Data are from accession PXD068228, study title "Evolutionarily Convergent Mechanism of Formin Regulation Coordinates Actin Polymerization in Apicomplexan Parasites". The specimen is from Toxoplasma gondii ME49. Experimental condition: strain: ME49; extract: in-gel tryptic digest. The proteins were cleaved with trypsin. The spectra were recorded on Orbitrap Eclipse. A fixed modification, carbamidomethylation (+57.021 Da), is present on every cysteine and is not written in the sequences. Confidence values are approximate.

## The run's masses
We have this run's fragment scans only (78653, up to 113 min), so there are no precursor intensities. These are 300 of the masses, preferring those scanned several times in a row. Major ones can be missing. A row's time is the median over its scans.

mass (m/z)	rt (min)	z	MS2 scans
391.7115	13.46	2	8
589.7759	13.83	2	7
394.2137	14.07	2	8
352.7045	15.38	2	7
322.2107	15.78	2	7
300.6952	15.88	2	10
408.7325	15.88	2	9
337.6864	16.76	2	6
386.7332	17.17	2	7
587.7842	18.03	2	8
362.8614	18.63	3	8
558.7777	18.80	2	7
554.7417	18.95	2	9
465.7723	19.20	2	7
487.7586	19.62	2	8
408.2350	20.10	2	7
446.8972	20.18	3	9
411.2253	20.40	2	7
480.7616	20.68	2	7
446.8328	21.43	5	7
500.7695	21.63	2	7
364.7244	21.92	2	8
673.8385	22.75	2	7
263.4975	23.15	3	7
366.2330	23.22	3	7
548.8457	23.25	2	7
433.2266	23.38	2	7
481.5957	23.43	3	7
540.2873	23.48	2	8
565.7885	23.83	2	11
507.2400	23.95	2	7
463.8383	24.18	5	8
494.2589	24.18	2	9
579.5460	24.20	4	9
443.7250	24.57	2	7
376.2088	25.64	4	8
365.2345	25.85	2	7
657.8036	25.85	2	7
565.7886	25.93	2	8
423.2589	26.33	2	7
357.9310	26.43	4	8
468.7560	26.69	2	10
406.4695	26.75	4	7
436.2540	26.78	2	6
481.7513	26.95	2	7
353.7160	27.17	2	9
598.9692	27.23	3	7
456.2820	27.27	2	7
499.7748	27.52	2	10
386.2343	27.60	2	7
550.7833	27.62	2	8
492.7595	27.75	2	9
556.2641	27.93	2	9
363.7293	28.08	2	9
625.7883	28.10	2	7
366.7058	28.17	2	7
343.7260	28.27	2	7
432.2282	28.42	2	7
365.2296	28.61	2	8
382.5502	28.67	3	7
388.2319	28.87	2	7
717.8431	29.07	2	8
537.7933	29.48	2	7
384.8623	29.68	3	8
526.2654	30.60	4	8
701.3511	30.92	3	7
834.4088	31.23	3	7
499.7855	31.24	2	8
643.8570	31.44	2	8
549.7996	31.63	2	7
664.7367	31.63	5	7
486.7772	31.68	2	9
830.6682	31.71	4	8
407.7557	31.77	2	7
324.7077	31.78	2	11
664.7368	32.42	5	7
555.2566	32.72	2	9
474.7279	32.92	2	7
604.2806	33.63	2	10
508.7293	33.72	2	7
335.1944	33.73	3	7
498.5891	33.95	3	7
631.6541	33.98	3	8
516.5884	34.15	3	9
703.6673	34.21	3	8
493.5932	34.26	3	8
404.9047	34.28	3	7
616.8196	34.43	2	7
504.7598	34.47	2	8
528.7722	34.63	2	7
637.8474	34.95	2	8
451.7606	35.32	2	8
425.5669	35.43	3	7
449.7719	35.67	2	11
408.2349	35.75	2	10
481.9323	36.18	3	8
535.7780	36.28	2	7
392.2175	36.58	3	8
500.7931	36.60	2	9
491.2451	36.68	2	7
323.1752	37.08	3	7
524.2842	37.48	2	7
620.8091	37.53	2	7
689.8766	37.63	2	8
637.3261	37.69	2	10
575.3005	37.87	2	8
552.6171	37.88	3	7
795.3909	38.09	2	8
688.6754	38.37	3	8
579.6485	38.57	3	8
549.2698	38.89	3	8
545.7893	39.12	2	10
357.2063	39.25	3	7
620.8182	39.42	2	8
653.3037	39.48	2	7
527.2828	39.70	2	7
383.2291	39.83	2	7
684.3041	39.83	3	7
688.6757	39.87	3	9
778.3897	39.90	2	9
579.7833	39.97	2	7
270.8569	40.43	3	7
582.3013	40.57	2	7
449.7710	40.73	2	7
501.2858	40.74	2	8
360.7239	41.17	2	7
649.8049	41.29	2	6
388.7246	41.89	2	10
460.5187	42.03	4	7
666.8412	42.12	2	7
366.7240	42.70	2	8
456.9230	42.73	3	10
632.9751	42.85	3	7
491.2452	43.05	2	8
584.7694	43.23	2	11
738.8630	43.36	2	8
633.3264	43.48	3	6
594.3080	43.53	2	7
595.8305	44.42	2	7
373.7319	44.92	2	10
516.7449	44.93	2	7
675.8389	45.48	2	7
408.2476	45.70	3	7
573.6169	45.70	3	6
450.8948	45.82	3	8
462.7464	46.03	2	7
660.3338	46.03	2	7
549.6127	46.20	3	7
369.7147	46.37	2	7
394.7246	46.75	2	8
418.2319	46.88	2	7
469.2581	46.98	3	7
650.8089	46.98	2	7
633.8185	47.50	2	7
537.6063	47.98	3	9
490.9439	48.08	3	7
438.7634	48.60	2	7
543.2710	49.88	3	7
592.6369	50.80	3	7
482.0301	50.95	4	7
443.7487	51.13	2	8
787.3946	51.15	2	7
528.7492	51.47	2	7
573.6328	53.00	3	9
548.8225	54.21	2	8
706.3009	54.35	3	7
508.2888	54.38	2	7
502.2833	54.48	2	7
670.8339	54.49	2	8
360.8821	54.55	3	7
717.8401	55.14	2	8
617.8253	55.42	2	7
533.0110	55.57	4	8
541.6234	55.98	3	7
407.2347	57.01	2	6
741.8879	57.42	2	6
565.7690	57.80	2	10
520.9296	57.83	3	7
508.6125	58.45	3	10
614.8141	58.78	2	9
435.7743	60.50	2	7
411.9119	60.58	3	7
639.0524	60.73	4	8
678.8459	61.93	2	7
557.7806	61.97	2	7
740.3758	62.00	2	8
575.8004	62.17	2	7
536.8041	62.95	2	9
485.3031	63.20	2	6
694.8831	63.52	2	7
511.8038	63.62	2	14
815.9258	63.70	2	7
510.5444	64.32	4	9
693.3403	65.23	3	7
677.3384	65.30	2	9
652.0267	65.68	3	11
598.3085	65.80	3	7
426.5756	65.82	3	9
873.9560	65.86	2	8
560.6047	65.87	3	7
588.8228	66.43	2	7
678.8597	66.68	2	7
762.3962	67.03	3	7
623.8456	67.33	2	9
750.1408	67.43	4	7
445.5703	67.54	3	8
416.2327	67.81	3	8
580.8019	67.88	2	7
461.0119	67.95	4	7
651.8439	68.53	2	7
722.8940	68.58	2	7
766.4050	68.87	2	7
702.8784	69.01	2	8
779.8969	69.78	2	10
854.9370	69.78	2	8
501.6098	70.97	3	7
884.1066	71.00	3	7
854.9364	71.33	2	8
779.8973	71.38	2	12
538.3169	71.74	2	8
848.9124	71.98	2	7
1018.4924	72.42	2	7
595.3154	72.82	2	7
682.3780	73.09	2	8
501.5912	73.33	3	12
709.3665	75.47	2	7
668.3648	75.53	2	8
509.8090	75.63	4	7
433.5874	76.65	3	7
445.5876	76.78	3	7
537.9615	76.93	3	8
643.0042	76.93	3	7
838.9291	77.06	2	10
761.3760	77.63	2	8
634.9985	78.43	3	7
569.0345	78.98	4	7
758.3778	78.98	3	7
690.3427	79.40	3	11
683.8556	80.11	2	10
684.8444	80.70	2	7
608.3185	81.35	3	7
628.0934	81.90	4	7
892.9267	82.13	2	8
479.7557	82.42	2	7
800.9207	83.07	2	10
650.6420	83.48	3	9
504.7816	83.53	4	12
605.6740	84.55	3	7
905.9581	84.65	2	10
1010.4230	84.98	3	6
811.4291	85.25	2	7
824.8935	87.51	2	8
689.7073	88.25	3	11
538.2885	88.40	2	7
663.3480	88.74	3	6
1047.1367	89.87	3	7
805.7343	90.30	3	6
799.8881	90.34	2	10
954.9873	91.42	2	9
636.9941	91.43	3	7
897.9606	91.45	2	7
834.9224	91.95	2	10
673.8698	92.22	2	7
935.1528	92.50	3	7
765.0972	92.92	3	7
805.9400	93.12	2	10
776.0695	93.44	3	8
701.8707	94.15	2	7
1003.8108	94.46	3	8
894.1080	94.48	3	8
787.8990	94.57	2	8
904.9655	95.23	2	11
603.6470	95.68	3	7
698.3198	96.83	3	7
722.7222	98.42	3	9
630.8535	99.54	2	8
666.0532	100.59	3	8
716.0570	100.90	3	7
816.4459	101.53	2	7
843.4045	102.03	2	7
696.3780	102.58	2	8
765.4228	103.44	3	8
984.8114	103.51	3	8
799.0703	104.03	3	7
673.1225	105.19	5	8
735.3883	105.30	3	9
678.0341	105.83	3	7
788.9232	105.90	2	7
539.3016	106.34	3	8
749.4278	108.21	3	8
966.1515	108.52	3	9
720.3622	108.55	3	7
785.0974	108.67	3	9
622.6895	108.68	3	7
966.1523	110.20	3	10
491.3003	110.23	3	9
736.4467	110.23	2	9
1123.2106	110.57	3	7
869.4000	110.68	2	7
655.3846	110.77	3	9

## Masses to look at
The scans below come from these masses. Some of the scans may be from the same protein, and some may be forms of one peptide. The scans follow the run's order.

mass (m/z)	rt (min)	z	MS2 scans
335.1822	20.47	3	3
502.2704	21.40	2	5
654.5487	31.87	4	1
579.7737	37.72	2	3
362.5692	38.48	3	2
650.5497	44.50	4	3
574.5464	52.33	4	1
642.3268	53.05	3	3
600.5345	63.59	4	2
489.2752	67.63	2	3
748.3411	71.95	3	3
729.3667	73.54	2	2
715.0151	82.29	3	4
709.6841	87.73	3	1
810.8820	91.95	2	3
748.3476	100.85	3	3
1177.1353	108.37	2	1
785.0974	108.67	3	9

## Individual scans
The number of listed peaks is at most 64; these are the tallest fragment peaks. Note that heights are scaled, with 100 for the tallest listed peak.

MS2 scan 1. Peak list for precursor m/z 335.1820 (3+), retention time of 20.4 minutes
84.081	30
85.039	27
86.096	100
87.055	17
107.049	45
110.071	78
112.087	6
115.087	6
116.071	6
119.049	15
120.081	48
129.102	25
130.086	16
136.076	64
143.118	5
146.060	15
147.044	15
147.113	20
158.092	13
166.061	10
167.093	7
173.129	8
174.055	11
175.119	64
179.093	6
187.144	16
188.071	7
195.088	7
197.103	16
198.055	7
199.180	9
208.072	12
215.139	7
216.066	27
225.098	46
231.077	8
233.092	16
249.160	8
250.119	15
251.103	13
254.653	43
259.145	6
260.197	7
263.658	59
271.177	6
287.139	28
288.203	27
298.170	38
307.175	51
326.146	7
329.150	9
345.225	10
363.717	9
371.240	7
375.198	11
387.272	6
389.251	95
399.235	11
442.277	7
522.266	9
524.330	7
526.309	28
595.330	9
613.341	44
Proposed peptide: NYLSHTLR [very strong, 99%]
Protein: Transmembrane protein (TGME49_245610, S8G007)
Fragment ions: 86.10 = Imm-L/I | 87.06 = a_1 | 110.07 = Imm-H | 112.09 = Imm-R-NH3 | 136.08 = Imm-Y | 158.09 = y_1-NH3 | 175.12 = y_1 | 187.14 = int. TL-CO | 197.10 = int. SH-CO | 215.14 = int. TL | 225.10 = int. SH | 250.12 = a_2 | 254.65 = y_4-H2O++ | 263.66 = y_4++ | 271.18 = y_2-NH3 | 288.20 = y_2 | 298.17 = y_5-H2O++ | 307.18 = y_5++ | 326.15 = int. SHT | 363.72 = y_6++ | 371.24 = y_3-H2O | 389.25 = y_3 | 526.31 = y_4 | 595.33 = y_5-H2O | 613.34 = y_5

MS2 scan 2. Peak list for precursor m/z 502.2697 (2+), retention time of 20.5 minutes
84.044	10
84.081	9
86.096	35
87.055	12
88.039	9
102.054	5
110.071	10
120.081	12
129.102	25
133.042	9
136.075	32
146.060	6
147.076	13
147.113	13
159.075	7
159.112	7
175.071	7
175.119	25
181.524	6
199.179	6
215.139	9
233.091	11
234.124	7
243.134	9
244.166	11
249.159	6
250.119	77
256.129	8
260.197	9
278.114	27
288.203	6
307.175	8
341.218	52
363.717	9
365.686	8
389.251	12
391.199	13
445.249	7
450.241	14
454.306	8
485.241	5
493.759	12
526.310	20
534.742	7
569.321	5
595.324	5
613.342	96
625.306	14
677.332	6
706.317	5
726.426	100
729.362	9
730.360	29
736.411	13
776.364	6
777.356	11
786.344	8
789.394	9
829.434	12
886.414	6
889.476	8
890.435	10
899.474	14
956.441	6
Same neutral mass as scan 1, at another charge and at about the same time. The peaks in common include that scan's y_1, y_2, y_3, y_4, y_5, y_5++ and y_6++.
Proposed peptide: NYLSHTLR [very strong, 99%]
Protein: Transmembrane protein (TGME49_245610, S8G007)
Fragment ions: 86.10 = Imm-L/I | 87.06 = a_1 | 110.07 = Imm-H | 136.08 = Imm-Y | 175.12 = y_1 | 215.14 = int. TL | 250.12 = a_2 | 278.11 = b_2 | 288.20 = y_2 | 307.18 = y_5++ | 363.72 = y_6++ | 389.25 = y_3 | 391.20 = b_3 | 445.25 = y_7++ | 493.76 = p-NH3++ | 526.31 = y_4 | 613.34 = y_5 | 726.43 = y_6

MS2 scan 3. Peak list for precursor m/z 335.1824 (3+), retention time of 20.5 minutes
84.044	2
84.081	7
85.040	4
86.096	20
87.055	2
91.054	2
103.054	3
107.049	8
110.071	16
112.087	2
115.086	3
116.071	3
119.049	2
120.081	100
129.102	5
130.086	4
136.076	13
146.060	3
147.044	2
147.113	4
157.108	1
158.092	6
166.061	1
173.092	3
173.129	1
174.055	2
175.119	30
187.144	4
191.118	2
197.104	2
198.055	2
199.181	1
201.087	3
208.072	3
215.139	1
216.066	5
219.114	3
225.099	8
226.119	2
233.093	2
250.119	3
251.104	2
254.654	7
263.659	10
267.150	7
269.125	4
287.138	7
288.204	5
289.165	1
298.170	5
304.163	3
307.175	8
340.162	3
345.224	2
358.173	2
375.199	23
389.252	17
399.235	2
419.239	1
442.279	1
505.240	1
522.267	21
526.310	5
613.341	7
The same neutral mass as scan 2, at another charge and at about the same time. The peaks in common include scan 2's y_1, y_2, y_3, y_4, y_5 and y_5++.
Proposed peptide: NYLSHTLR [very strong, 99%]
Protein: Transmembrane protein (TGME49_245610, S8G007)
Fragment ions: 86.10 = Imm-L/I | 87.06 = a_1 | 110.07 = Imm-H | 112.09 = Imm-R-NH3 | 136.08 = Imm-Y | 157.11 = y_1-H2O | 158.09 = y_1-NH3 | 175.12 = y_1 | 250.12 = a_2 | 254.65 = y_4-H2O++ | 263.66 = y_4++ | 288.20 = y_2 | 298.17 = y_5-H2O++ | 307.18 = y_5++ | 389.25 = y_3 | 526.31 = y_4 | 613.34 = y_5

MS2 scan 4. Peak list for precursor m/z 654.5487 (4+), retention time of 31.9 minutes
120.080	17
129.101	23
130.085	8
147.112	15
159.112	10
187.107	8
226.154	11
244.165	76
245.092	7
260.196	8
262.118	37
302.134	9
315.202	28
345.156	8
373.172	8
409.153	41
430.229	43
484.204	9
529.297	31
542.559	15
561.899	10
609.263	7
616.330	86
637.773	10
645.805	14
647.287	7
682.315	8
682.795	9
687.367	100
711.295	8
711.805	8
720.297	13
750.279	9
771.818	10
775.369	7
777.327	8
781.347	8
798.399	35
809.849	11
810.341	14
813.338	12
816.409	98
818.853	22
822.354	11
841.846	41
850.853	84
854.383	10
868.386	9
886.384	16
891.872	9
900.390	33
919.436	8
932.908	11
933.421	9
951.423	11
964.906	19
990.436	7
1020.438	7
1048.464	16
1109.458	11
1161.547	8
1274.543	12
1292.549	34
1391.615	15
Proposed peptide: FNM[+15.9949]PEDKPNHSDGGTGVEASVDAPK [very strong, 99%]
Protein: Transmembrane protein (TGME49_245610, S8G007)
Fragment ions: 120.08 = Imm-F | 129.10 = y_1-H2O | 130.09 = y_1-NH3 | 147.11 = y_1 | 159.11 = int. SV-CO | 187.11 = int. SV | 226.15 = y_2-H2O | 244.17 = y_2 | 245.09 = b_2-NH3 | 262.12 = b_2 | 302.13 = int. SVD | 315.20 = y_3 | 345.16 = b_3-CH4SO | 373.17 = int. EDK | 409.15 = b_3 | 430.23 = y_4 | 529.30 = y_5 | 616.33 = y_6 | 687.37 = y_7 | 750.28 = b_6 | 771.82 = b_14++ | 798.40 = y_8-H2O | 813.34 = b_15-H2O++ | 816.41 = y_8 | 841.85 = b_16-H2O++ | 850.85 = b_16++ | 891.87 = b_17-NH3++ | 900.39 = b_17++ | 964.91 = b_18++

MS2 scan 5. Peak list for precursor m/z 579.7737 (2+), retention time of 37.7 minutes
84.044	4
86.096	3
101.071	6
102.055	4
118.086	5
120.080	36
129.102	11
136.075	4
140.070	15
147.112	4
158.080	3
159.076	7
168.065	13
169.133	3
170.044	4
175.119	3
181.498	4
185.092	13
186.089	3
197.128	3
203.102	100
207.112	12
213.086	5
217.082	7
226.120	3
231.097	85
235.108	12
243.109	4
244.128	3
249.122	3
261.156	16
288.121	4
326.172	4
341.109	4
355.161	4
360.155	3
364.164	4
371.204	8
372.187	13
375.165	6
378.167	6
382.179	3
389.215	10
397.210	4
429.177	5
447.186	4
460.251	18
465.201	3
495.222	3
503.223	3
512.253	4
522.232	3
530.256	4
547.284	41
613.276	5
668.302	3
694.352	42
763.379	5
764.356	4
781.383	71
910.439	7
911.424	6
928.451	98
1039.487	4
Proposed peptide: TEFSFSAQNK [very strong, 99%]
Protein: Transmembrane protein (TGME49_245610, S8G007)
Fragment ions: 84.04 = Imm-E-H2O | 101.07 = Imm-Q | 102.06 = Imm-E | 120.08 = Imm-F | 129.10 = y_1-H2O | 147.11 = y_1 | 159.08 = int. SA | 203.10 = a_2 | 207.11 = int. FS-CO | 213.09 = b_2-H2O | 231.10 = b_2 | 235.11 = int. FS | 243.11 = int. QN | 244.13 = y_2-NH3 | 261.16 = y_2 | 360.16 = b_3-H2O | 364.16 = int. FSF-H2O | 371.20 = y_3-H2O | 372.19 = y_3-NH3 | 378.17 = b_3 | 382.18 = int. FSF | 389.22 = y_3 | 447.19 = b_4-H2O | 460.25 = y_4 | 465.20 = b_4 | 530.26 = y_5-NH3 | 547.28 = y_5 | 694.35 = y_6 | 763.38 = y_7-H2O | 764.36 = y_7-NH3 | 781.38 = y_7 | 910.44 = y_8-H2O | 911.42 = y_8-NH3 | 928.45 = y_8 | 1039.49 = y_9-H2O

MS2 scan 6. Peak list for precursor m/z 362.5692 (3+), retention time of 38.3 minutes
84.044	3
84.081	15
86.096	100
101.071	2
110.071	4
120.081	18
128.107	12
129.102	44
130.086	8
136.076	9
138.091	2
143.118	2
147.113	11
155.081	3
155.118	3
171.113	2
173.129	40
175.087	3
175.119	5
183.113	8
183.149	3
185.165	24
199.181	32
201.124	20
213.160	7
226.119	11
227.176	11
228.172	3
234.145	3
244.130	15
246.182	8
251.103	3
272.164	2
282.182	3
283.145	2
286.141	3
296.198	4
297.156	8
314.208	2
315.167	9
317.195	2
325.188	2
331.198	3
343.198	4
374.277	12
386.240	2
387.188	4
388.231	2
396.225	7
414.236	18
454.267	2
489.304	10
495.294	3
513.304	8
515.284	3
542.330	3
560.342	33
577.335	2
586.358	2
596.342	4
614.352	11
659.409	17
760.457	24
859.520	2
Proposed peptide: LLVTVADKVK [very strong, 99%]
Protein: Transmembrane protein (TGME49_245610, S8G007)
Fragment ions: 84.08 = Imm-K-NH3 | 86.10 = Imm-L/I | 129.10 = y_1-H2O | 130.09 = y_1-NH3 | 143.12 = int. VA-CO | 147.11 = y_1 | 171.11 = int. VA | 173.13 = int. VT-CO | 183.11 = int. VT-H2O | 185.17 = int. LV-CO | 199.18 = a_2 | 201.12 = int. VT | 213.16 = int. LV | 227.18 = b_2 | 228.17 = y_2-H2O | 244.13 = int. DK | 246.18 = y_2 | 272.16 = y_5-NH3++ | 286.14 = int. VAD | 296.20 = int. LVT-H2O | 314.21 = int. LVT | 315.17 = int. ADK | 343.20 = int. DKV | 374.28 = y_3 | 387.19 = int. TVAD | 414.24 = int. VADK | 489.30 = y_4 | 542.33 = y_5-H2O | 560.34 = y_5 | 659.41 = y_6 | 760.46 = y_7 | 859.52 = y_8

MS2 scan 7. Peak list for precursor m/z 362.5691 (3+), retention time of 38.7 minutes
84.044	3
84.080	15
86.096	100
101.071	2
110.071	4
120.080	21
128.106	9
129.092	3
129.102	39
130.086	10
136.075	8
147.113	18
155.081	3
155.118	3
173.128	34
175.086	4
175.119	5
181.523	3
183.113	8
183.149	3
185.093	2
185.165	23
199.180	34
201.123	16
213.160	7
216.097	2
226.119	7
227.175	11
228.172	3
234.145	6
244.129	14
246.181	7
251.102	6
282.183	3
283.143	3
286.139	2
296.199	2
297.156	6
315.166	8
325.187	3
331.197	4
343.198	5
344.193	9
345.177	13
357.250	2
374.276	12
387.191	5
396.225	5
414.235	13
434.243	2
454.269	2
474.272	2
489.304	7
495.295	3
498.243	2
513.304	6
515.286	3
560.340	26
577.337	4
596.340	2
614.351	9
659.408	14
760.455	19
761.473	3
The same precursor as scan 6 and at about the same time. Recurring here: scan 6's b_2, y_1, y_2, y_3, y_4, y_5, y_6 and y_7.
Proposed peptide: LLVTVADKVK [very strong, 99%]
Protein: Transmembrane protein (TGME49_245610, S8G007)
Fragment ions: 84.08 = Imm-K-NH3 | 86.10 = Imm-L/I | 129.10 = y_1-H2O | 130.09 = y_1-NH3 | 147.11 = y_1 | 173.13 = int. VT-CO | 183.11 = int. VT-H2O | 185.17 = int. LV-CO | 199.18 = a_2 | 201.12 = int. VT | 213.16 = int. LV | 227.18 = b_2 | 228.17 = y_2-H2O | 244.13 = int. DK | 246.18 = y_2 | 286.14 = int. VAD | 315.17 = int. ADK | 343.20 = int. DKV | 357.25 = y_3-NH3 | 374.28 = y_3 | 414.24 = int. VADK | 489.30 = y_4 | 560.34 = y_5 | 659.41 = y_6 | 760.46 = y_7

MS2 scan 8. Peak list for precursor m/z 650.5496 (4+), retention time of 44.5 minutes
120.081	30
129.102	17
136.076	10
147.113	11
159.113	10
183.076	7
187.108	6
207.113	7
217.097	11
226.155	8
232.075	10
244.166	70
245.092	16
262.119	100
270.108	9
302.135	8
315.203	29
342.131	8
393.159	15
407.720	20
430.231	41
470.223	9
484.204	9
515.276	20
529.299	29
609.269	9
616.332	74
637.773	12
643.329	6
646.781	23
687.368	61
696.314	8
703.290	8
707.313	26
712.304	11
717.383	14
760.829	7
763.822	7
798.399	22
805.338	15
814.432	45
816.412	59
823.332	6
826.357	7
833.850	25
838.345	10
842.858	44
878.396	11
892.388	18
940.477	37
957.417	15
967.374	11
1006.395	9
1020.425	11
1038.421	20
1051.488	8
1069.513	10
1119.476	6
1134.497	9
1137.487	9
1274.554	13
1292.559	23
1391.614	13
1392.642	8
Compared with scan 4, the neutral mass is about 16.00 Da lighter. The peaks in common include scan 4's y_1, y_2, y_3, y_4, y_5, y_6, y_7 and y_8. Moved by the same mass, divided by the ion's charge: scan 4's b_3 to 393.16, b_14++ to 763.82, b_16++ to 842.86, b_17++ to 892.39.
Proposed peptide: FNMPEDKPNHSDGGTGVEASVDAPK [very strong, 99%]
Protein: Transmembrane protein (TGME49_245610, S8G007)
Fragment ions: 120.08 = Imm-F | 129.10 = y_1-H2O | 147.11 = y_1 | 159.11 = int. SV-CO | 187.11 = int. SV | 226.16 = y_2-H2O | 244.17 = y_2 | 245.09 = b_2-NH3 | 262.12 = b_2 | 302.14 = int. SVD | 315.20 = y_3 | 342.13 = int. PED | 393.16 = b_3 | 430.23 = y_4 | 470.22 = int. PEDK | 529.30 = y_5 | 616.33 = y_6 | 687.37 = y_7 | 763.82 = b_14++ | 798.40 = y_8-H2O | 805.34 = b_15-H2O++ | 816.41 = y_8 | 833.85 = b_16-H2O++ | 842.86 = b_16++ | 892.39 = b_17++

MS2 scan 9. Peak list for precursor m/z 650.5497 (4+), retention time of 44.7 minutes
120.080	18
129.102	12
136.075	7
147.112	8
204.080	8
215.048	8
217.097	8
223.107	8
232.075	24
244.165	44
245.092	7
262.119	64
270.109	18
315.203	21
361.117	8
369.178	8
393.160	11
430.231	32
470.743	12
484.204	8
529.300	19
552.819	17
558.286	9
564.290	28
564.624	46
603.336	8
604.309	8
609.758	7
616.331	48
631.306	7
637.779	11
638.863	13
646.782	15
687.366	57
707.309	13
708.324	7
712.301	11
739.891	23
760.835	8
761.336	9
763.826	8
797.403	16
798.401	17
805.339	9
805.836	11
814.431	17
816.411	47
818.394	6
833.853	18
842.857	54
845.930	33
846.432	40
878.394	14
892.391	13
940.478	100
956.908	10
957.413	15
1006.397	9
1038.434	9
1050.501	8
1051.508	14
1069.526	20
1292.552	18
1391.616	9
The same precursor as scan 8 and at about the same time. Recurring here: that scan's y_1, y_2, y_3, y_4, y_5, y_6, y_7 and y_8.
Proposed peptide: FNMPEDKPNHSDGGTGVEASVDAPK [very strong, 99%]
Protein: Transmembrane protein (TGME49_245610, S8G007)
Fragment ions: 120.08 = Imm-F | 129.10 = y_1-H2O | 147.11 = y_1 | 244.17 = y_2 | 245.09 = b_2-NH3 | 262.12 = b_2 | 315.20 = y_3 | 393.16 = b_3 | 430.23 = y_4 | 529.30 = y_5 | 616.33 = y_6 | 687.37 = y_7 | 763.83 = b_14++ | 798.40 = y_8-H2O | 805.34 = b_15-H2O++ | 805.84 = b_15-NH3++ | 816.41 = y_8 | 833.85 = b_16-H2O++ | 842.86 = b_16++ | 892.39 = b_17++ | 956.91 = b_18++ | 957.41 = b_18++ iso1

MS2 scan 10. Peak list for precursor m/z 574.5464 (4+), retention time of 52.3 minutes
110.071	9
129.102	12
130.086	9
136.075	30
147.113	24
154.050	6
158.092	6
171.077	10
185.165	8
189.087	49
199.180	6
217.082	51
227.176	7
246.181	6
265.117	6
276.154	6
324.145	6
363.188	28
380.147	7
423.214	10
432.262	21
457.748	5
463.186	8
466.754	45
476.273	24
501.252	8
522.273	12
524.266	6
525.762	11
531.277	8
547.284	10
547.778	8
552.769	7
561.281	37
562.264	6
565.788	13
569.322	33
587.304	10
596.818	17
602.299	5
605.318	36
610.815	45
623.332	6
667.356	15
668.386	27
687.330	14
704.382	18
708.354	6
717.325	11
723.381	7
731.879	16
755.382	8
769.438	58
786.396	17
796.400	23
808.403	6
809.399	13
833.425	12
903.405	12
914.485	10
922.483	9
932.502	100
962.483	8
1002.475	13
Proposed peptide: NAGKLEHYHAVIEEVEISEK [very strong, 99%]
Protein: Transmembrane protein (TGME49_245610, S8G007)
Fragment ions: 110.07 = Imm-H | 129.10 = y_1-H2O | 130.09 = y_1-NH3 | 136.08 = Imm-Y | 147.11 = y_1 | 158.09 = a_2 | 276.15 = y_2 | 363.19 = y_3 | 476.27 = y_4 | 525.76 = b_9++ | 531.28 = b_14+++ | 552.77 = b_10-NH3++ | 561.28 = b_10++ | 587.30 = y_5-H2O | 602.30 = b_11-NH3++ | 605.32 = y_5 | 610.82 = b_11++ | 623.33 = y_11++ | 667.36 = b_12++ | 704.38 = y_6 | 731.88 = b_13++ | 796.40 = b_14++ | 833.43 = y_7 | 962.48 = y_8

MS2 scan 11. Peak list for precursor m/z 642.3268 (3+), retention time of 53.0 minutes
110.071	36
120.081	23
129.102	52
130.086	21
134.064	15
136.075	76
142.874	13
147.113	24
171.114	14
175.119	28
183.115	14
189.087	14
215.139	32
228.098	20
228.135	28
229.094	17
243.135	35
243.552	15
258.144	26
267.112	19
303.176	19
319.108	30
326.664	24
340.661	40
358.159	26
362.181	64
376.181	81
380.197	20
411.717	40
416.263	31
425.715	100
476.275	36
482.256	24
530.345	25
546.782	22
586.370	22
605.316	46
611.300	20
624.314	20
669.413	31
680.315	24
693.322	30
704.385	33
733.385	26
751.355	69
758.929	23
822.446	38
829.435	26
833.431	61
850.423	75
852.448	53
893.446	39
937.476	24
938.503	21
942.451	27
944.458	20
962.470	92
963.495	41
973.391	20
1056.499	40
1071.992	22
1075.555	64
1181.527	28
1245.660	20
Compared with scan 10, this peptide measures about 370.20 Da lighter. Recurring here: that scan's y_1, y_4, y_5, y_6, y_7 and y_8. Moved by the same mass, divided by the ion's charge: scan 10's b_9++ to 340.66 (b_5++ here), b_10++ to 376.18 (b_6++ here), b_11++ to 425.72 (b_7++ here), b_12++ to 482.26 (b_8++ here), b_13++ to 546.78 (b_9++ here).
Proposed peptide: LEHYHAVIEEVEISEK [very strong, 99%]
Protein: Transmembrane protein (TGME49_245610, S8G007)
Fragment ions: 110.07 = Imm-H | 129.10 = y_1-H2O | 130.09 = y_1-NH3 | 136.08 = Imm-Y | 147.11 = y_1 | 171.11 = int. AV | 215.14 = a_2 | 243.14 = b_2 | 258.14 = y_2-H2O | 340.66 = b_5++ | 358.16 = int. EEV | 362.18 = b_3-H2O | 376.18 = b_6++ | 380.20 = b_3 | 425.72 = b_7++ | 476.28 = y_4 | 482.26 = b_8++ | 546.78 = b_9++ | 605.32 = y_5 | 611.30 = b_10++ | 680.32 = b_5 | 704.39 = y_6 | 751.36 = b_6 | 833.43 = y_7 | 850.42 = b_7 | 944.46 = y_8-H2O | 962.47 = y_8 | 1075.56 = y_9 | 1245.66 = y_11

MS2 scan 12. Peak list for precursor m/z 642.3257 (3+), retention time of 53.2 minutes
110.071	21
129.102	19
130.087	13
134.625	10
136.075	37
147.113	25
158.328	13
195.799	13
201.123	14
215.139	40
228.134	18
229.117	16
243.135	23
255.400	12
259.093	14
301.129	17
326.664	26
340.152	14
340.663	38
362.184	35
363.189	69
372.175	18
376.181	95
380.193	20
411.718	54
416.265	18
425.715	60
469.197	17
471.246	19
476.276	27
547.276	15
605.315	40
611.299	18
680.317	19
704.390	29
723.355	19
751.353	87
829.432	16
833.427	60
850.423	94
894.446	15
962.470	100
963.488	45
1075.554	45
Same precursor as scan 11 and at about the same time. Recurring here: scan 11's b_10++, y_1, y_4, y_5, y_6, y_7, y_8 and y_9.
Proposed peptide: LEHYHAVIEEVEISEK [very strong, 99%]
Protein: Transmembrane protein (TGME49_245610, S8G007)
Fragment ions: 110.07 = Imm-H | 129.10 = y_1-H2O | 130.09 = y_1-NH3 | 136.08 = Imm-Y | 147.11 = y_1 | 201.12 = int. IS | 215.14 = a_2 | 229.12 = int. EV | 243.14 = b_2 | 259.09 = int. EE | 301.13 = int. HY | 340.66 = b_5++ | 362.18 = b_3-H2O | 363.19 = y_3 | 372.18 = int. IEE | 376.18 = b_6++ | 380.19 = b_3 | 425.72 = b_7++ | 471.25 = int. VIEE | 476.28 = y_4 | 605.32 = y_5 | 611.30 = b_10++ | 680.32 = b_5 | 704.39 = y_6 | 723.36 = a_6 | 751.35 = b_6 | 833.43 = y_7 | 850.42 = b_7 | 962.47 = y_8 | 1075.55 = y_9

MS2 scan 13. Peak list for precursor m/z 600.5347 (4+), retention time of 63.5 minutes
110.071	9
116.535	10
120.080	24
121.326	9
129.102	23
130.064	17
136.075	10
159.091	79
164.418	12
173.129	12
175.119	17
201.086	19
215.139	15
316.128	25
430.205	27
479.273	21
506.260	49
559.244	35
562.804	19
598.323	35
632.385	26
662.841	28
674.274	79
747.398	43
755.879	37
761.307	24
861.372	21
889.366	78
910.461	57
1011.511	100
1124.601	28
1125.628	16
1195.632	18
Proposed peptide: RTGDEDSQWEAITYDEVTKR [very strong, 99%]
Protein: Transmembrane protein (TGME49_245610, S8G007)
Fragment ions: 136.08 = Imm-Y | 159.09 = Imm-W | 175.12 = y_1 | 201.09 = int. EA | 215.14 = int. IT | 316.13 = int. WE | 430.21 = b_4 | 506.26 = y_8++ | 559.24 = b_5 | 562.80 = y_9++ | 598.32 = y_10++ | 662.84 = y_11++ | 674.27 = b_6 | 747.40 = y_6 | 755.88 = y_12++ | 761.31 = b_7 | 861.37 = a_8 | 889.37 = b_8 | 910.46 = y_7 | 1011.51 = y_8 | 1124.60 = y_9 | 1195.63 = y_10

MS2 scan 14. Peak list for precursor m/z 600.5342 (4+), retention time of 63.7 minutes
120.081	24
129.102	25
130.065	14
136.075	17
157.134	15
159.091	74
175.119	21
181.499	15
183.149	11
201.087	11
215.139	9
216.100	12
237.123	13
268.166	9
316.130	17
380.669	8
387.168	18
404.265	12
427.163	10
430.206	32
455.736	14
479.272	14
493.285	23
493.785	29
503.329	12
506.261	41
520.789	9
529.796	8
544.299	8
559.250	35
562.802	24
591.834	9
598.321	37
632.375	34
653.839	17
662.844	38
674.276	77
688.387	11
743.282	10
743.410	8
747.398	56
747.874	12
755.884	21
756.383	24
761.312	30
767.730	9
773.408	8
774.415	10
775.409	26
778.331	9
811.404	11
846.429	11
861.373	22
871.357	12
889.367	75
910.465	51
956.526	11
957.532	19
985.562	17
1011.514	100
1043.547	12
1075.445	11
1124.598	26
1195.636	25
Same precursor as scan 13 and at about the same time. Shared peaks include scan 13's y_8, y_8++, y_9, y_9++, y_10, y_10++, y_11++ and y_12++.
Proposed peptide: RTGDEDSQWEAITYDEVTKR [very strong, 99%]
Protein: Transmembrane protein (TGME49_245610, S8G007)
Fragment ions: 136.08 = Imm-Y | 159.09 = Imm-W | 175.12 = y_1 | 201.09 = int. EA | 215.14 = int. IT | 216.10 = int. SQ | 316.13 = int. WE | 387.17 = int. WEA | 404.27 = y_3 | 430.21 = b_4 | 455.74 = y_7++ | 503.33 = y_4 | 506.26 = y_8++ | 559.25 = b_5 | 562.80 = y_9++ | 598.32 = y_10++ | 632.38 = y_5 | 653.84 = y_11-H2O++ | 662.84 = y_11++ | 674.28 = b_6 | 747.40 = y_6 | 755.88 = y_12++ | 756.38 = y_12++ iso1 | 761.31 = b_7 | 811.40 = y_13-NH3++ | 861.37 = a_8 | 871.36 = b_8-H2O | 889.37 = b_8 | 910.47 = y_7 | 1011.51 = y_8 | 1075.45 = b_9 | 1124.60 = y_9 | 1195.64 = y_10

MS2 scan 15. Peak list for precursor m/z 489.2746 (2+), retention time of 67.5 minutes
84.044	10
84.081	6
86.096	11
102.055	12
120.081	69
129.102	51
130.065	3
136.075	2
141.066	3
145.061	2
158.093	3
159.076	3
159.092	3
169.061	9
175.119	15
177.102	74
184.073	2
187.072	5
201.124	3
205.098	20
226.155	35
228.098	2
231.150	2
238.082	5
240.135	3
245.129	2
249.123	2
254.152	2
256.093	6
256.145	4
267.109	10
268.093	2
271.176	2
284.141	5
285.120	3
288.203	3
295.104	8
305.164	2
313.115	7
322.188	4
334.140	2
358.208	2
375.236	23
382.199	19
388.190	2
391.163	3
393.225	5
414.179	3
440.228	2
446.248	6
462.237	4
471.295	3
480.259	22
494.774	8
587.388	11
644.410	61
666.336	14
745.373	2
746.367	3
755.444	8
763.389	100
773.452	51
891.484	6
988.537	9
Proposed peptide: GFEGVISLR [very strong, 99%]
Protein: Transmembrane protein (TGME49_245610, S8G007)
Fragment ions: 84.04 = Imm-E-H2O | 86.10 = Imm-L/I | 102.06 = Imm-E | 120.08 = Imm-F | 158.09 = y_1-NH3 | 175.12 = y_1 | 177.10 = a_2 | 201.12 = int. IS | 205.10 = b_2 | 271.18 = y_2-NH3 | 288.20 = y_2 | 334.14 = b_3 | 358.21 = y_3-NH3 | 375.24 = y_3 | 391.16 = b_4 | 471.30 = y_4-NH3 | 587.39 = y_5 | 644.41 = y_6 | 755.44 = y_7-H2O | 773.45 = y_7
Further peaks fit a co-eluting peptide: EGSGFPKPWSAFR (3+, m/z 489.25): 187.07 = b_2 | 322.19 = y_2 | 393.23 = y_3 | 480.26 = y_4 | 666.34 = y_5 | 763.39 = y_6 | 891.48 = y_7 | 988.54 = y_8

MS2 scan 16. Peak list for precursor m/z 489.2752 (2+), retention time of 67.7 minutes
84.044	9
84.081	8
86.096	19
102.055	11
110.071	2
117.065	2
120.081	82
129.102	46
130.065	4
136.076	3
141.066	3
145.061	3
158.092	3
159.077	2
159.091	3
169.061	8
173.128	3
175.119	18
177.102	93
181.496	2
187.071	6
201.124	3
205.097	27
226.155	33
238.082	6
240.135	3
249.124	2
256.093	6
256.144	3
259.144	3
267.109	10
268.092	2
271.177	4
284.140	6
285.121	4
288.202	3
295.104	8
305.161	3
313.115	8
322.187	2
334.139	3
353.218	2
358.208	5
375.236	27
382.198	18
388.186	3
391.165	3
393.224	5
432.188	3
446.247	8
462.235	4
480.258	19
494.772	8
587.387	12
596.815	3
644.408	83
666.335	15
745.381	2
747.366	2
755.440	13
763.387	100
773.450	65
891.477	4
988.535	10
The same precursor as scan 15 and at about the same time. The peaks in common include scan 15's b_3, b_4, y_1, y_2, y_3, y_5, y_6 and y_7.
Proposed peptide: GFEGVISLR [very strong, 99%]
Protein: Transmembrane protein (TGME49_245610, S8G007)
Fragment ions: 84.04 = Imm-E-H2O | 86.10 = Imm-L/I | 102.06 = Imm-E | 120.08 = Imm-F | 158.09 = y_1-NH3 | 173.13 = int. IS-CO | 175.12 = y_1 | 177.10 = a_2 | 201.12 = int. IS | 205.10 = b_2 | 271.18 = y_2-NH3 | 288.20 = y_2 | 334.14 = b_3 | 358.21 = y_3-NH3 | 375.24 = y_3 | 391.17 = b_4 | 587.39 = y_5 | 644.41 = y_6 | 755.44 = y_7-H2O | 773.45 = y_7
Further peaks fit a co-eluting peptide: EGSGFPKPWSAFR (3+, m/z 489.25): 187.07 = b_2 | 322.19 = y_2 | 393.22 = y_3 | 480.26 = y_4 | 666.34 = y_5 | 763.39 = y_6 | 891.48 = y_7 | 988.54 = y_8

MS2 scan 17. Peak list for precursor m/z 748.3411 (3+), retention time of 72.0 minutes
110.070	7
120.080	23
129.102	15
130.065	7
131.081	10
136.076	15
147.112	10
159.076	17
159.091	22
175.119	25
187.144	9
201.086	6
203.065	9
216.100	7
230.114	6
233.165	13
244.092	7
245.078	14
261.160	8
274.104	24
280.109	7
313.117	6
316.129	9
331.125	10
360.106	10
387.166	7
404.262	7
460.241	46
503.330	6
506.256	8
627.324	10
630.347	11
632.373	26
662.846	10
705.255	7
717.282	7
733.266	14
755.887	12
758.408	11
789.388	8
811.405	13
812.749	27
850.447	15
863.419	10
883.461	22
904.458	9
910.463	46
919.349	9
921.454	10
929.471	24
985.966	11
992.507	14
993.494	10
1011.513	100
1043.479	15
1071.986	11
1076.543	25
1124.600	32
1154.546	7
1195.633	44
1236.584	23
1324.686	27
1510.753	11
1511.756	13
Compared with scan 14, the neutral mass is about 156.11 Da lighter. Shared peaks include that scan's y_5, y_7, y_8, y_8++, y_9, y_10, y_11++ and y_12++. Moved by the same mass: that scan's b_4 to 274.10 (b_3 here), b_8 to 733.27 (b_7 here), b_9 to 919.35 (b_8 here).
Proposed peptide: TGDEDSQWEAITYDEVTKR [very strong, 99%]
Protein: Transmembrane protein (TGME49_245610, S8G007)
Fragment ions: 131.08 = a_2 | 136.08 = Imm-Y | 159.08 = b_2 | 159.09 = Imm-W | 175.12 = y_1 | 201.09 = int. EA | 203.07 = int. DS | 216.10 = int. SQ | 245.08 = int. DE | 274.10 = b_3 | 313.12 = int. DSQ-H2O | 316.13 = int. WE | 331.13 = int. DSQ | 360.11 = int. DED | 387.17 = int. WEA | 404.26 = y_3 | 503.33 = y_4 | 506.26 = y_8++ | 632.37 = y_5 | 662.85 = y_11++ | 733.27 = b_7 | 755.89 = y_12++ | 811.41 = y_13-NH3++ | 863.42 = y_14++ | 910.46 = y_7 | 919.35 = b_8 | 993.49 = y_8-H2O | 1011.51 = y_8 | 1124.60 = y_9 | 1195.63 = y_10 | 1324.69 = y_11 | 1510.75 = y_12 | 1511.76 = y_12 iso1

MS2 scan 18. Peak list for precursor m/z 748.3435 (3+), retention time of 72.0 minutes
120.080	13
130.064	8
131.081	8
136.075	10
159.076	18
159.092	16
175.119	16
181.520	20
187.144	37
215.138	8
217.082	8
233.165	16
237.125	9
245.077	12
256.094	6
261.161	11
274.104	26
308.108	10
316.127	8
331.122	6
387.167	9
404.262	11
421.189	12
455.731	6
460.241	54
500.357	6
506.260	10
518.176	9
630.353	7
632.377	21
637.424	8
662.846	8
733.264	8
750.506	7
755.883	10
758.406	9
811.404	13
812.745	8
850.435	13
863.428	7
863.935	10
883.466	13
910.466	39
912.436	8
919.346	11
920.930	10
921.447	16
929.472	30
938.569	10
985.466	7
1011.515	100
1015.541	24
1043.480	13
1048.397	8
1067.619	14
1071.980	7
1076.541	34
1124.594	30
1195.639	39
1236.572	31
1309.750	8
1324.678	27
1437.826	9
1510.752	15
The same precursor as scan 17 and at about the same time. Recurring here: scan 17's y_8++, y_9, y_10, y_11, y_11++, y_12, y_12++ and y_14++.
Proposed peptide: TGDEDSQWEAITYDEVTKR [very strong, 99%]
Protein: Transmembrane protein (TGME49_245610, S8G007)
Fragment ions: 131.08 = a_2 | 136.08 = Imm-Y | 159.08 = b_2 | 159.09 = Imm-W | 175.12 = y_1 | 187.14 = int. IT-CO | 215.14 = int. IT | 217.08 = int. DE-CO | 245.08 = int. DE | 256.09 = b_3-H2O | 274.10 = b_3 | 387.17 = int. WEA | 404.26 = y_3 | 455.73 = y_7++ | 506.26 = y_8++ | 518.18 = b_5 | 632.38 = y_5 | 662.85 = y_11++ | 733.26 = b_7 | 755.88 = y_12++ | 811.40 = y_13-NH3++ | 863.43 = y_14++ | 863.94 = y_14++ iso1 | 910.47 = y_7 | 912.44 = y_15-NH3++ | 919.35 = b_8 | 920.93 = y_15++ | 985.47 = y_16++ | 1011.52 = y_8 | 1048.40 = b_9 | 1124.59 = y_9 | 1195.64 = y_10 | 1324.68 = y_11 | 1510.75 = y_12

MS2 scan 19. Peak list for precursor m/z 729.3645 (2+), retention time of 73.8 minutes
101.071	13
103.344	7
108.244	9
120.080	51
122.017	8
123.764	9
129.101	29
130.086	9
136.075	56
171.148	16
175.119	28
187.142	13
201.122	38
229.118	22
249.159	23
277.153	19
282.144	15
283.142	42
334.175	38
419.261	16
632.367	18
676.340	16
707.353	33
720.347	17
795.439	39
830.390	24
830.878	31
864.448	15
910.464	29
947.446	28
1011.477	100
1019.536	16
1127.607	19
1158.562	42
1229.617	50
Proposed peptide: EVAFTDYSSIAVR [very strong, 99%]
Protein: Transmembrane protein (TGME49_245610, S8G007)
Fragment ions: 120.08 = Imm-F | 136.08 = Imm-Y | 175.12 = y_1 | 201.12 = a_2 | 229.12 = b_2 | 282.14 = b_3-H2O | 632.37 = y_6 | 795.44 = y_7 | 910.46 = y_8 | 1229.62 = y_11

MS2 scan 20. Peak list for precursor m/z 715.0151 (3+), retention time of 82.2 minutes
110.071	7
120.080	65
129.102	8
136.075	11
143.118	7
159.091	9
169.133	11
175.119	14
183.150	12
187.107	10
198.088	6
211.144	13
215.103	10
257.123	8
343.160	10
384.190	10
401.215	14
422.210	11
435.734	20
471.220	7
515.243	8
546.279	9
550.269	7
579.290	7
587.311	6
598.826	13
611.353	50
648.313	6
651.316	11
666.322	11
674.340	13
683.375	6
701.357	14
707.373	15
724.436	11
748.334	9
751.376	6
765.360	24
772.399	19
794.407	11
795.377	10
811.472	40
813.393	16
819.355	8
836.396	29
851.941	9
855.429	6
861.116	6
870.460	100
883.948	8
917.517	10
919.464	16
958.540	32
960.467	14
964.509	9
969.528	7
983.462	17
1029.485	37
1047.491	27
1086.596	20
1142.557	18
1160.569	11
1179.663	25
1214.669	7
Proposed peptide: LAHEQSFFSLFANTQGM[+15.9949]AK [very strong, 99%]
Protein: Transmembrane protein (TGME49_245610, S8G007)
Fragment ions: 110.07 = Imm-H | 120.08 = Imm-F | 129.10 = y_1-H2O | 422.21 = y_4 | 515.24 = b_9-H2O++ | 550.27 = y_5 | 579.29 = b_5 | 648.31 = b_6-H2O | 651.32 = y_6 | 666.32 = b_6 | 701.36 = y_7-CH4SO | 748.33 = y_7-NH3 | 765.36 = y_7 | 772.40 = y_8-CH4SO | 795.38 = b_7-H2O | 813.39 = b_7 | 836.40 = y_8 | 919.46 = y_9-CH4SO | 960.47 = b_8 | 983.46 = y_9 | 1029.49 = b_9-H2O | 1047.49 = b_9 | 1142.56 = b_10-H2O | 1160.57 = b_10

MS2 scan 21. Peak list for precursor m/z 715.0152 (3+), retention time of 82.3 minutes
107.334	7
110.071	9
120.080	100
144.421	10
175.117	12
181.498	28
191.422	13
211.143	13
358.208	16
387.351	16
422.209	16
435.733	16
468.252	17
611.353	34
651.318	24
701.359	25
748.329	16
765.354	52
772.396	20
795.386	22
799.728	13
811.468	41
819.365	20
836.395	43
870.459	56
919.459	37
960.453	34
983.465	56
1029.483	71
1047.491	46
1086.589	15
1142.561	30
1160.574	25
Same precursor as scan 20 and at about the same time. Shared peaks include scan 20's b_8, b_9, b_10, y_4, y_6, y_7, y_8 and y_9.
Proposed peptide: LAHEQSFFSLFANTQGM[+15.9949]AK [strong, 90%]
Protein: Transmembrane protein (TGME49_245610, S8G007)
Fragment ions: 110.07 = Imm-H | 120.08 = Imm-F | 358.21 = y_4-CH4SO | 422.21 = y_4 | 651.32 = y_6 | 701.36 = y_7-CH4SO | 748.33 = y_7-NH3 | 765.35 = y_7 | 772.40 = y_8-CH4SO | 795.39 = b_7-H2O | 819.37 = y_8-NH3 | 836.40 = y_8 | 919.46 = y_9-CH4SO | 960.45 = b_8 | 983.47 = y_9 | 1029.48 = b_9-H2O | 1047.49 = b_9 | 1142.56 = b_10-H2O | 1160.57 = b_10

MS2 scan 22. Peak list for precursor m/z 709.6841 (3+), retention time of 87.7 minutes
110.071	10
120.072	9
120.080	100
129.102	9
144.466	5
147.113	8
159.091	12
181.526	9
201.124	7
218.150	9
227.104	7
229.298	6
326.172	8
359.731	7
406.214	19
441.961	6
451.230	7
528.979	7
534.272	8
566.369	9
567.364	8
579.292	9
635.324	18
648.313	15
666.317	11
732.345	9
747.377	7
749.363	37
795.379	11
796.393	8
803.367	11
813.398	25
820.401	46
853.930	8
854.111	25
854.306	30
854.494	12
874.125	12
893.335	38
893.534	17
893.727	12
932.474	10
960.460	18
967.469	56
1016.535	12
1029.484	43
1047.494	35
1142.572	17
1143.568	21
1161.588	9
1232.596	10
Against scan 20, this peptide measures about 15.99 Da lighter. Recurring here: scan 20's b_5, b_6, b_7, b_8 and b_9. Shifted by that mass: scan 20's y_4 to 406.21, y_5 to 534.27, y_6 to 635.32, y_7 to 749.36, y_8 to 820.40.
Proposed peptide: LAHEQSFFSLFANTQGMAK [very strong, 99%]
Protein: Transmembrane protein (TGME49_245610, S8G007)
Fragment ions: 110.07 = Imm-H | 120.08 = Imm-F | 129.10 = y_1-H2O | 147.11 = y_1 | 201.12 = y_2-NH3 | 218.15 = y_2 | 406.21 = y_4 | 451.23 = b_4 | 534.27 = y_5 | 579.29 = b_5 | 635.32 = y_6 | 648.31 = b_6-H2O | 666.32 = b_6 | 732.35 = y_7-NH3 | 749.36 = y_7 | 795.38 = b_7-H2O | 803.37 = y_8-NH3 | 813.40 = b_7 | 820.40 = y_8 | 960.46 = b_8 | 967.47 = y_9 | 1029.48 = b_9-H2O | 1047.49 = b_9 | 1142.57 = b_10-H2O | 1143.57 = b_10-NH3

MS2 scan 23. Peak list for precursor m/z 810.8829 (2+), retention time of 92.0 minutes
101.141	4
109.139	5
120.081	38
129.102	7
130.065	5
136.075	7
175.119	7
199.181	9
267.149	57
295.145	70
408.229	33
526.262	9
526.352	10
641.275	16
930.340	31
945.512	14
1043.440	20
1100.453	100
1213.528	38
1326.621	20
Proposed peptide: FFLLGLCEGNYCK [very strong, 99%]
Protein: Transmembrane protein (TGME49_245610, S8G007)
Fragment ions: 120.08 = Imm-F | 129.10 = y_1-H2O | 136.08 = Imm-Y | 267.15 = a_2 | 295.15 = b_2 | 408.23 = b_3 | 641.28 = y_5 | 930.34 = y_7 | 1043.44 = y_8 | 1100.45 = y_9 | 1213.53 = y_10 | 1326.62 = y_11

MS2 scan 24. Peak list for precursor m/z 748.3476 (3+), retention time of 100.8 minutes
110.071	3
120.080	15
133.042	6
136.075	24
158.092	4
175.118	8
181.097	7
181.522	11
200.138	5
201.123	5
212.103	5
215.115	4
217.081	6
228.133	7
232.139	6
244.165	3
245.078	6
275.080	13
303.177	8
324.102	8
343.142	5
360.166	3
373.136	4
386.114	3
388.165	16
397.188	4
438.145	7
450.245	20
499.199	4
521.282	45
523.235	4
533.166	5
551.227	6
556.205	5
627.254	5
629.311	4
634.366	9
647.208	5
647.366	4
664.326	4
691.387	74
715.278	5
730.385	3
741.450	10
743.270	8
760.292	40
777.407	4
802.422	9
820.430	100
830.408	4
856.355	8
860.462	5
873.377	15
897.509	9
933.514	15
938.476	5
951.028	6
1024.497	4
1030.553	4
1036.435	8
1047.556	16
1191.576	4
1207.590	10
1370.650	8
Proposed peptide: DEQCNIIYCNIEGIAFAGR [very strong, 99%]
Protein: Transmembrane protein (TGME49_245610, S8G007)
Fragment ions: 120.08 = Imm-F | 133.04 = Imm-C(cam) | 136.08 = Imm-Y | 158.09 = y_1-NH3 | 175.12 = y_1 | 200.14 = int. NI-CO | 215.12 = y_2-NH3 | 217.08 = a_2 | 228.13 = int. NI | 232.14 = y_2 | 245.08 = b_2 | 275.08 = int. CN | 303.18 = y_3 | 324.10 = int. YC | 373.14 = b_3 | 388.17 = int. CNI | 438.15 = int. YCN | 450.25 = y_4 | 521.28 = y_5 | 533.17 = b_4 | 551.23 = int. IYCN | 634.37 = y_6 | 647.21 = b_5 | 691.39 = y_7 | 743.27 = b_6-NH3 | 760.29 = b_6 | 802.42 = y_8-H2O | 820.43 = y_8 | 856.36 = b_7-NH3 | 873.38 = b_7 | 933.51 = y_9 | 1036.44 = b_8 | 1047.56 = y_10 | 1207.59 = y_11 | 1370.65 = y_12

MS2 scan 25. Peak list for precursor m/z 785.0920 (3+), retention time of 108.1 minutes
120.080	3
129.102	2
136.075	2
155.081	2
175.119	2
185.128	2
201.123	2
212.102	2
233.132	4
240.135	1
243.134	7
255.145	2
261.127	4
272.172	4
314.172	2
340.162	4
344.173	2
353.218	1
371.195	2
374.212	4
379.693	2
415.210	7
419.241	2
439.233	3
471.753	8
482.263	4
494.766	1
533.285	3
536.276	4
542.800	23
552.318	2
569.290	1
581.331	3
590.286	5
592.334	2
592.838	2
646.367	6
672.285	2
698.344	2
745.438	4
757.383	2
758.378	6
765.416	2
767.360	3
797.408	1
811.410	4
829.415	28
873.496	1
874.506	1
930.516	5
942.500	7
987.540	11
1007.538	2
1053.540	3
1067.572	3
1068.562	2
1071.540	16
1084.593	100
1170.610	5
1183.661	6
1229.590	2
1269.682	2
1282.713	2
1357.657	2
Proposed peptide: M[+15.9949]LLTDPAALEVVPGGQVLNFPR [very strong, 99%]
Protein: Transmembrane protein (TGME49_245610, S8G007)
Fragment ions: 120.08 = Imm-F | 155.08 = int. PG | 175.12 = y_1 | 185.13 = int. AL | 212.10 = int. PGG | 233.13 = a_2 | 240.14 = int. PAA | 243.13 = int. LE | 255.15 = y_2-NH3 | 261.13 = b_2 | 272.17 = y_2 | 314.17 = int. ALE | 340.16 = int. PGGQ | 353.22 = int. PAAL | 374.21 = b_3 | 419.24 = y_3 | 439.23 = int. PGGQV | 482.26 = int. PAALE | 533.29 = y_4 | 542.80 = y_10++ | 552.32 = int. PGGQVL | 581.33 = int. PAALEV | 590.29 = b_5 | 592.33 = y_11++ | 592.84 = y_11++ iso1 | 646.37 = y_5 | 745.44 = y_6 | 758.38 = b_7 | 765.42 = b_8-CH4SO | 811.41 = b_8-H2O | 829.42 = b_8 | 873.50 = y_7 | 874.51 = y_7 iso1 | 930.52 = y_8 | 942.50 = b_9 | 987.54 = y_9 | 1007.54 = b_10-CH4SO | 1053.54 = b_10-H2O | 1067.57 = y_10-NH3 | 1071.54 = b_10 | 1084.59 = y_10 | 1170.61 = b_11 | 1183.66 = y_11 | 1269.68 = b_12

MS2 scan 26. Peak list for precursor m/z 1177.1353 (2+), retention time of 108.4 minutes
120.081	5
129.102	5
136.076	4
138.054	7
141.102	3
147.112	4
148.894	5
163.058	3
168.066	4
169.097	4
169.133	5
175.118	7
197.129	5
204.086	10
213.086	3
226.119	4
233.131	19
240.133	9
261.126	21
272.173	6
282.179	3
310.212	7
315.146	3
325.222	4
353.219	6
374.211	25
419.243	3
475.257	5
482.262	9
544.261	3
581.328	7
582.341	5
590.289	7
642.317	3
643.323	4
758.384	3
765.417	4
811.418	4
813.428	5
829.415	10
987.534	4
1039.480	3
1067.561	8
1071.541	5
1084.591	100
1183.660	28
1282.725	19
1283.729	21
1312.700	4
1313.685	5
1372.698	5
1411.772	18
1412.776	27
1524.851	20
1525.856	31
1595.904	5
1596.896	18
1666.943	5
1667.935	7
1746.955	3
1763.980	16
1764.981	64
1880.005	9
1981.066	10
Same neutral mass as scan 25, at another charge and at about the same time. The peaks in common include that scan's b_8, b_10, y_1, y_2, y_3, y_9, y_10 and y_11.
Proposed peptide: M[+15.9949]LLTDPAALEVVPGGQVLNFPR [very strong, 99%]
Protein: Transmembrane protein (TGME49_245610, S8G007)
Fragment ions: 120.08 = Imm-F | 141.10 = int. PA-CO | 169.10 = int. PA | 175.12 = y_1 | 197.13 = b_2-CH4SO | 213.09 = int. DP | 233.13 = a_2 | 240.13 = int. PAA | 261.13 = b_2 | 272.17 = y_2 | 310.21 = b_3-CH4SO | 353.22 = int. PAAL | 374.21 = b_3 | 419.24 = y_3 | 475.26 = b_4 | 482.26 = int. PAALE | 581.33 = int. PAALEV | 590.29 = b_5 | 758.38 = b_7 | 765.42 = b_8-CH4SO | 829.42 = b_8 | 987.53 = y_9 | 1067.56 = y_10-NH3 | 1071.54 = b_10 | 1084.59 = y_10 | 1183.66 = y_11 | 1282.73 = y_12 | 1283.73 = y_12 iso1 | 1411.77 = y_13 | 1412.78 = y_13 iso1 | 1524.85 = y_14 | 1525.86 = y_14 iso1 | 1595.90 = y_15 | 1666.94 = y_16 | 1667.94 = y_16 iso1 | 1746.96 = y_17-NH3 | 1763.98 = y_17

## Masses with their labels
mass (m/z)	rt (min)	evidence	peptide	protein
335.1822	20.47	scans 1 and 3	NYLSHTLR	Transmembrane protein (S8G007)
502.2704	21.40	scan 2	NYLSHTLR	Transmembrane protein (S8G007)
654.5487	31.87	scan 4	FNM[+15.9949]PEDKPNHSDGGTGVEASVDAPK	Transmembrane protein (S8G007)
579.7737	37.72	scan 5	TEFSFSAQNK	Transmembrane protein (S8G007)
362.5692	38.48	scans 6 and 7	LLVTVADKVK	Transmembrane protein (S8G007)
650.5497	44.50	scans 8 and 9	FNMPEDKPNHSDGGTGVEASVDAPK	Transmembrane protein (S8G007)
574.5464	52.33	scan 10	NAGKLEHYHAVIEEVEISEK	Transmembrane protein (S8G007)
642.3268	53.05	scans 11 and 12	LEHYHAVIEEVEISEK	Transmembrane protein (S8G007)
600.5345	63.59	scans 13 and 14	RTGDEDSQWEAITYDEVTKR	Transmembrane protein (S8G007)
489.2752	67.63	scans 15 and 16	GFEGVISLR	Transmembrane protein (S8G007)
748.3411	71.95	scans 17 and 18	TGDEDSQWEAITYDEVTKR	Transmembrane protein (S8G007)
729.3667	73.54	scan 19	EVAFTDYSSIAVR	Transmembrane protein (S8G007)
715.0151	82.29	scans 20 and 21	LAHEQSFFSLFANTQGM[+15.9949]AK	Transmembrane protein (S8G007)
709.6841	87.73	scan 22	LAHEQSFFSLFANTQGMAK	Transmembrane protein (S8G007)
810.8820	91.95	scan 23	FFLLGLCEGNYCK	Transmembrane protein (S8G007)
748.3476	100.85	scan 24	DEQCNIIYCNIEGIAFAGR	Transmembrane protein (S8G007)
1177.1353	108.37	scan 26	M[+15.9949]LLTDPAALEVVPGGQVLNFPR	Transmembrane protein (S8G007)
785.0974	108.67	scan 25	M[+15.9949]LLTDPAALEVVPGGQVLNFPR	Transmembrane protein (S8G007)

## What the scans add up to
- Scans 1, 2, 3, 4, 5, 6, 7, 8, 9, 10, 11, 12, 13, 14, 15, 16, 17, 18, 19, 20, 21, 22, 23, 24, 25 and 26: 14 peptides of Transmembrane protein (TGME49_245610, S8G007). These scans cover residues 410-436, 481-500, 575-594, 604-622, 628-640, 681-693 and 712-787 of its 812 residues.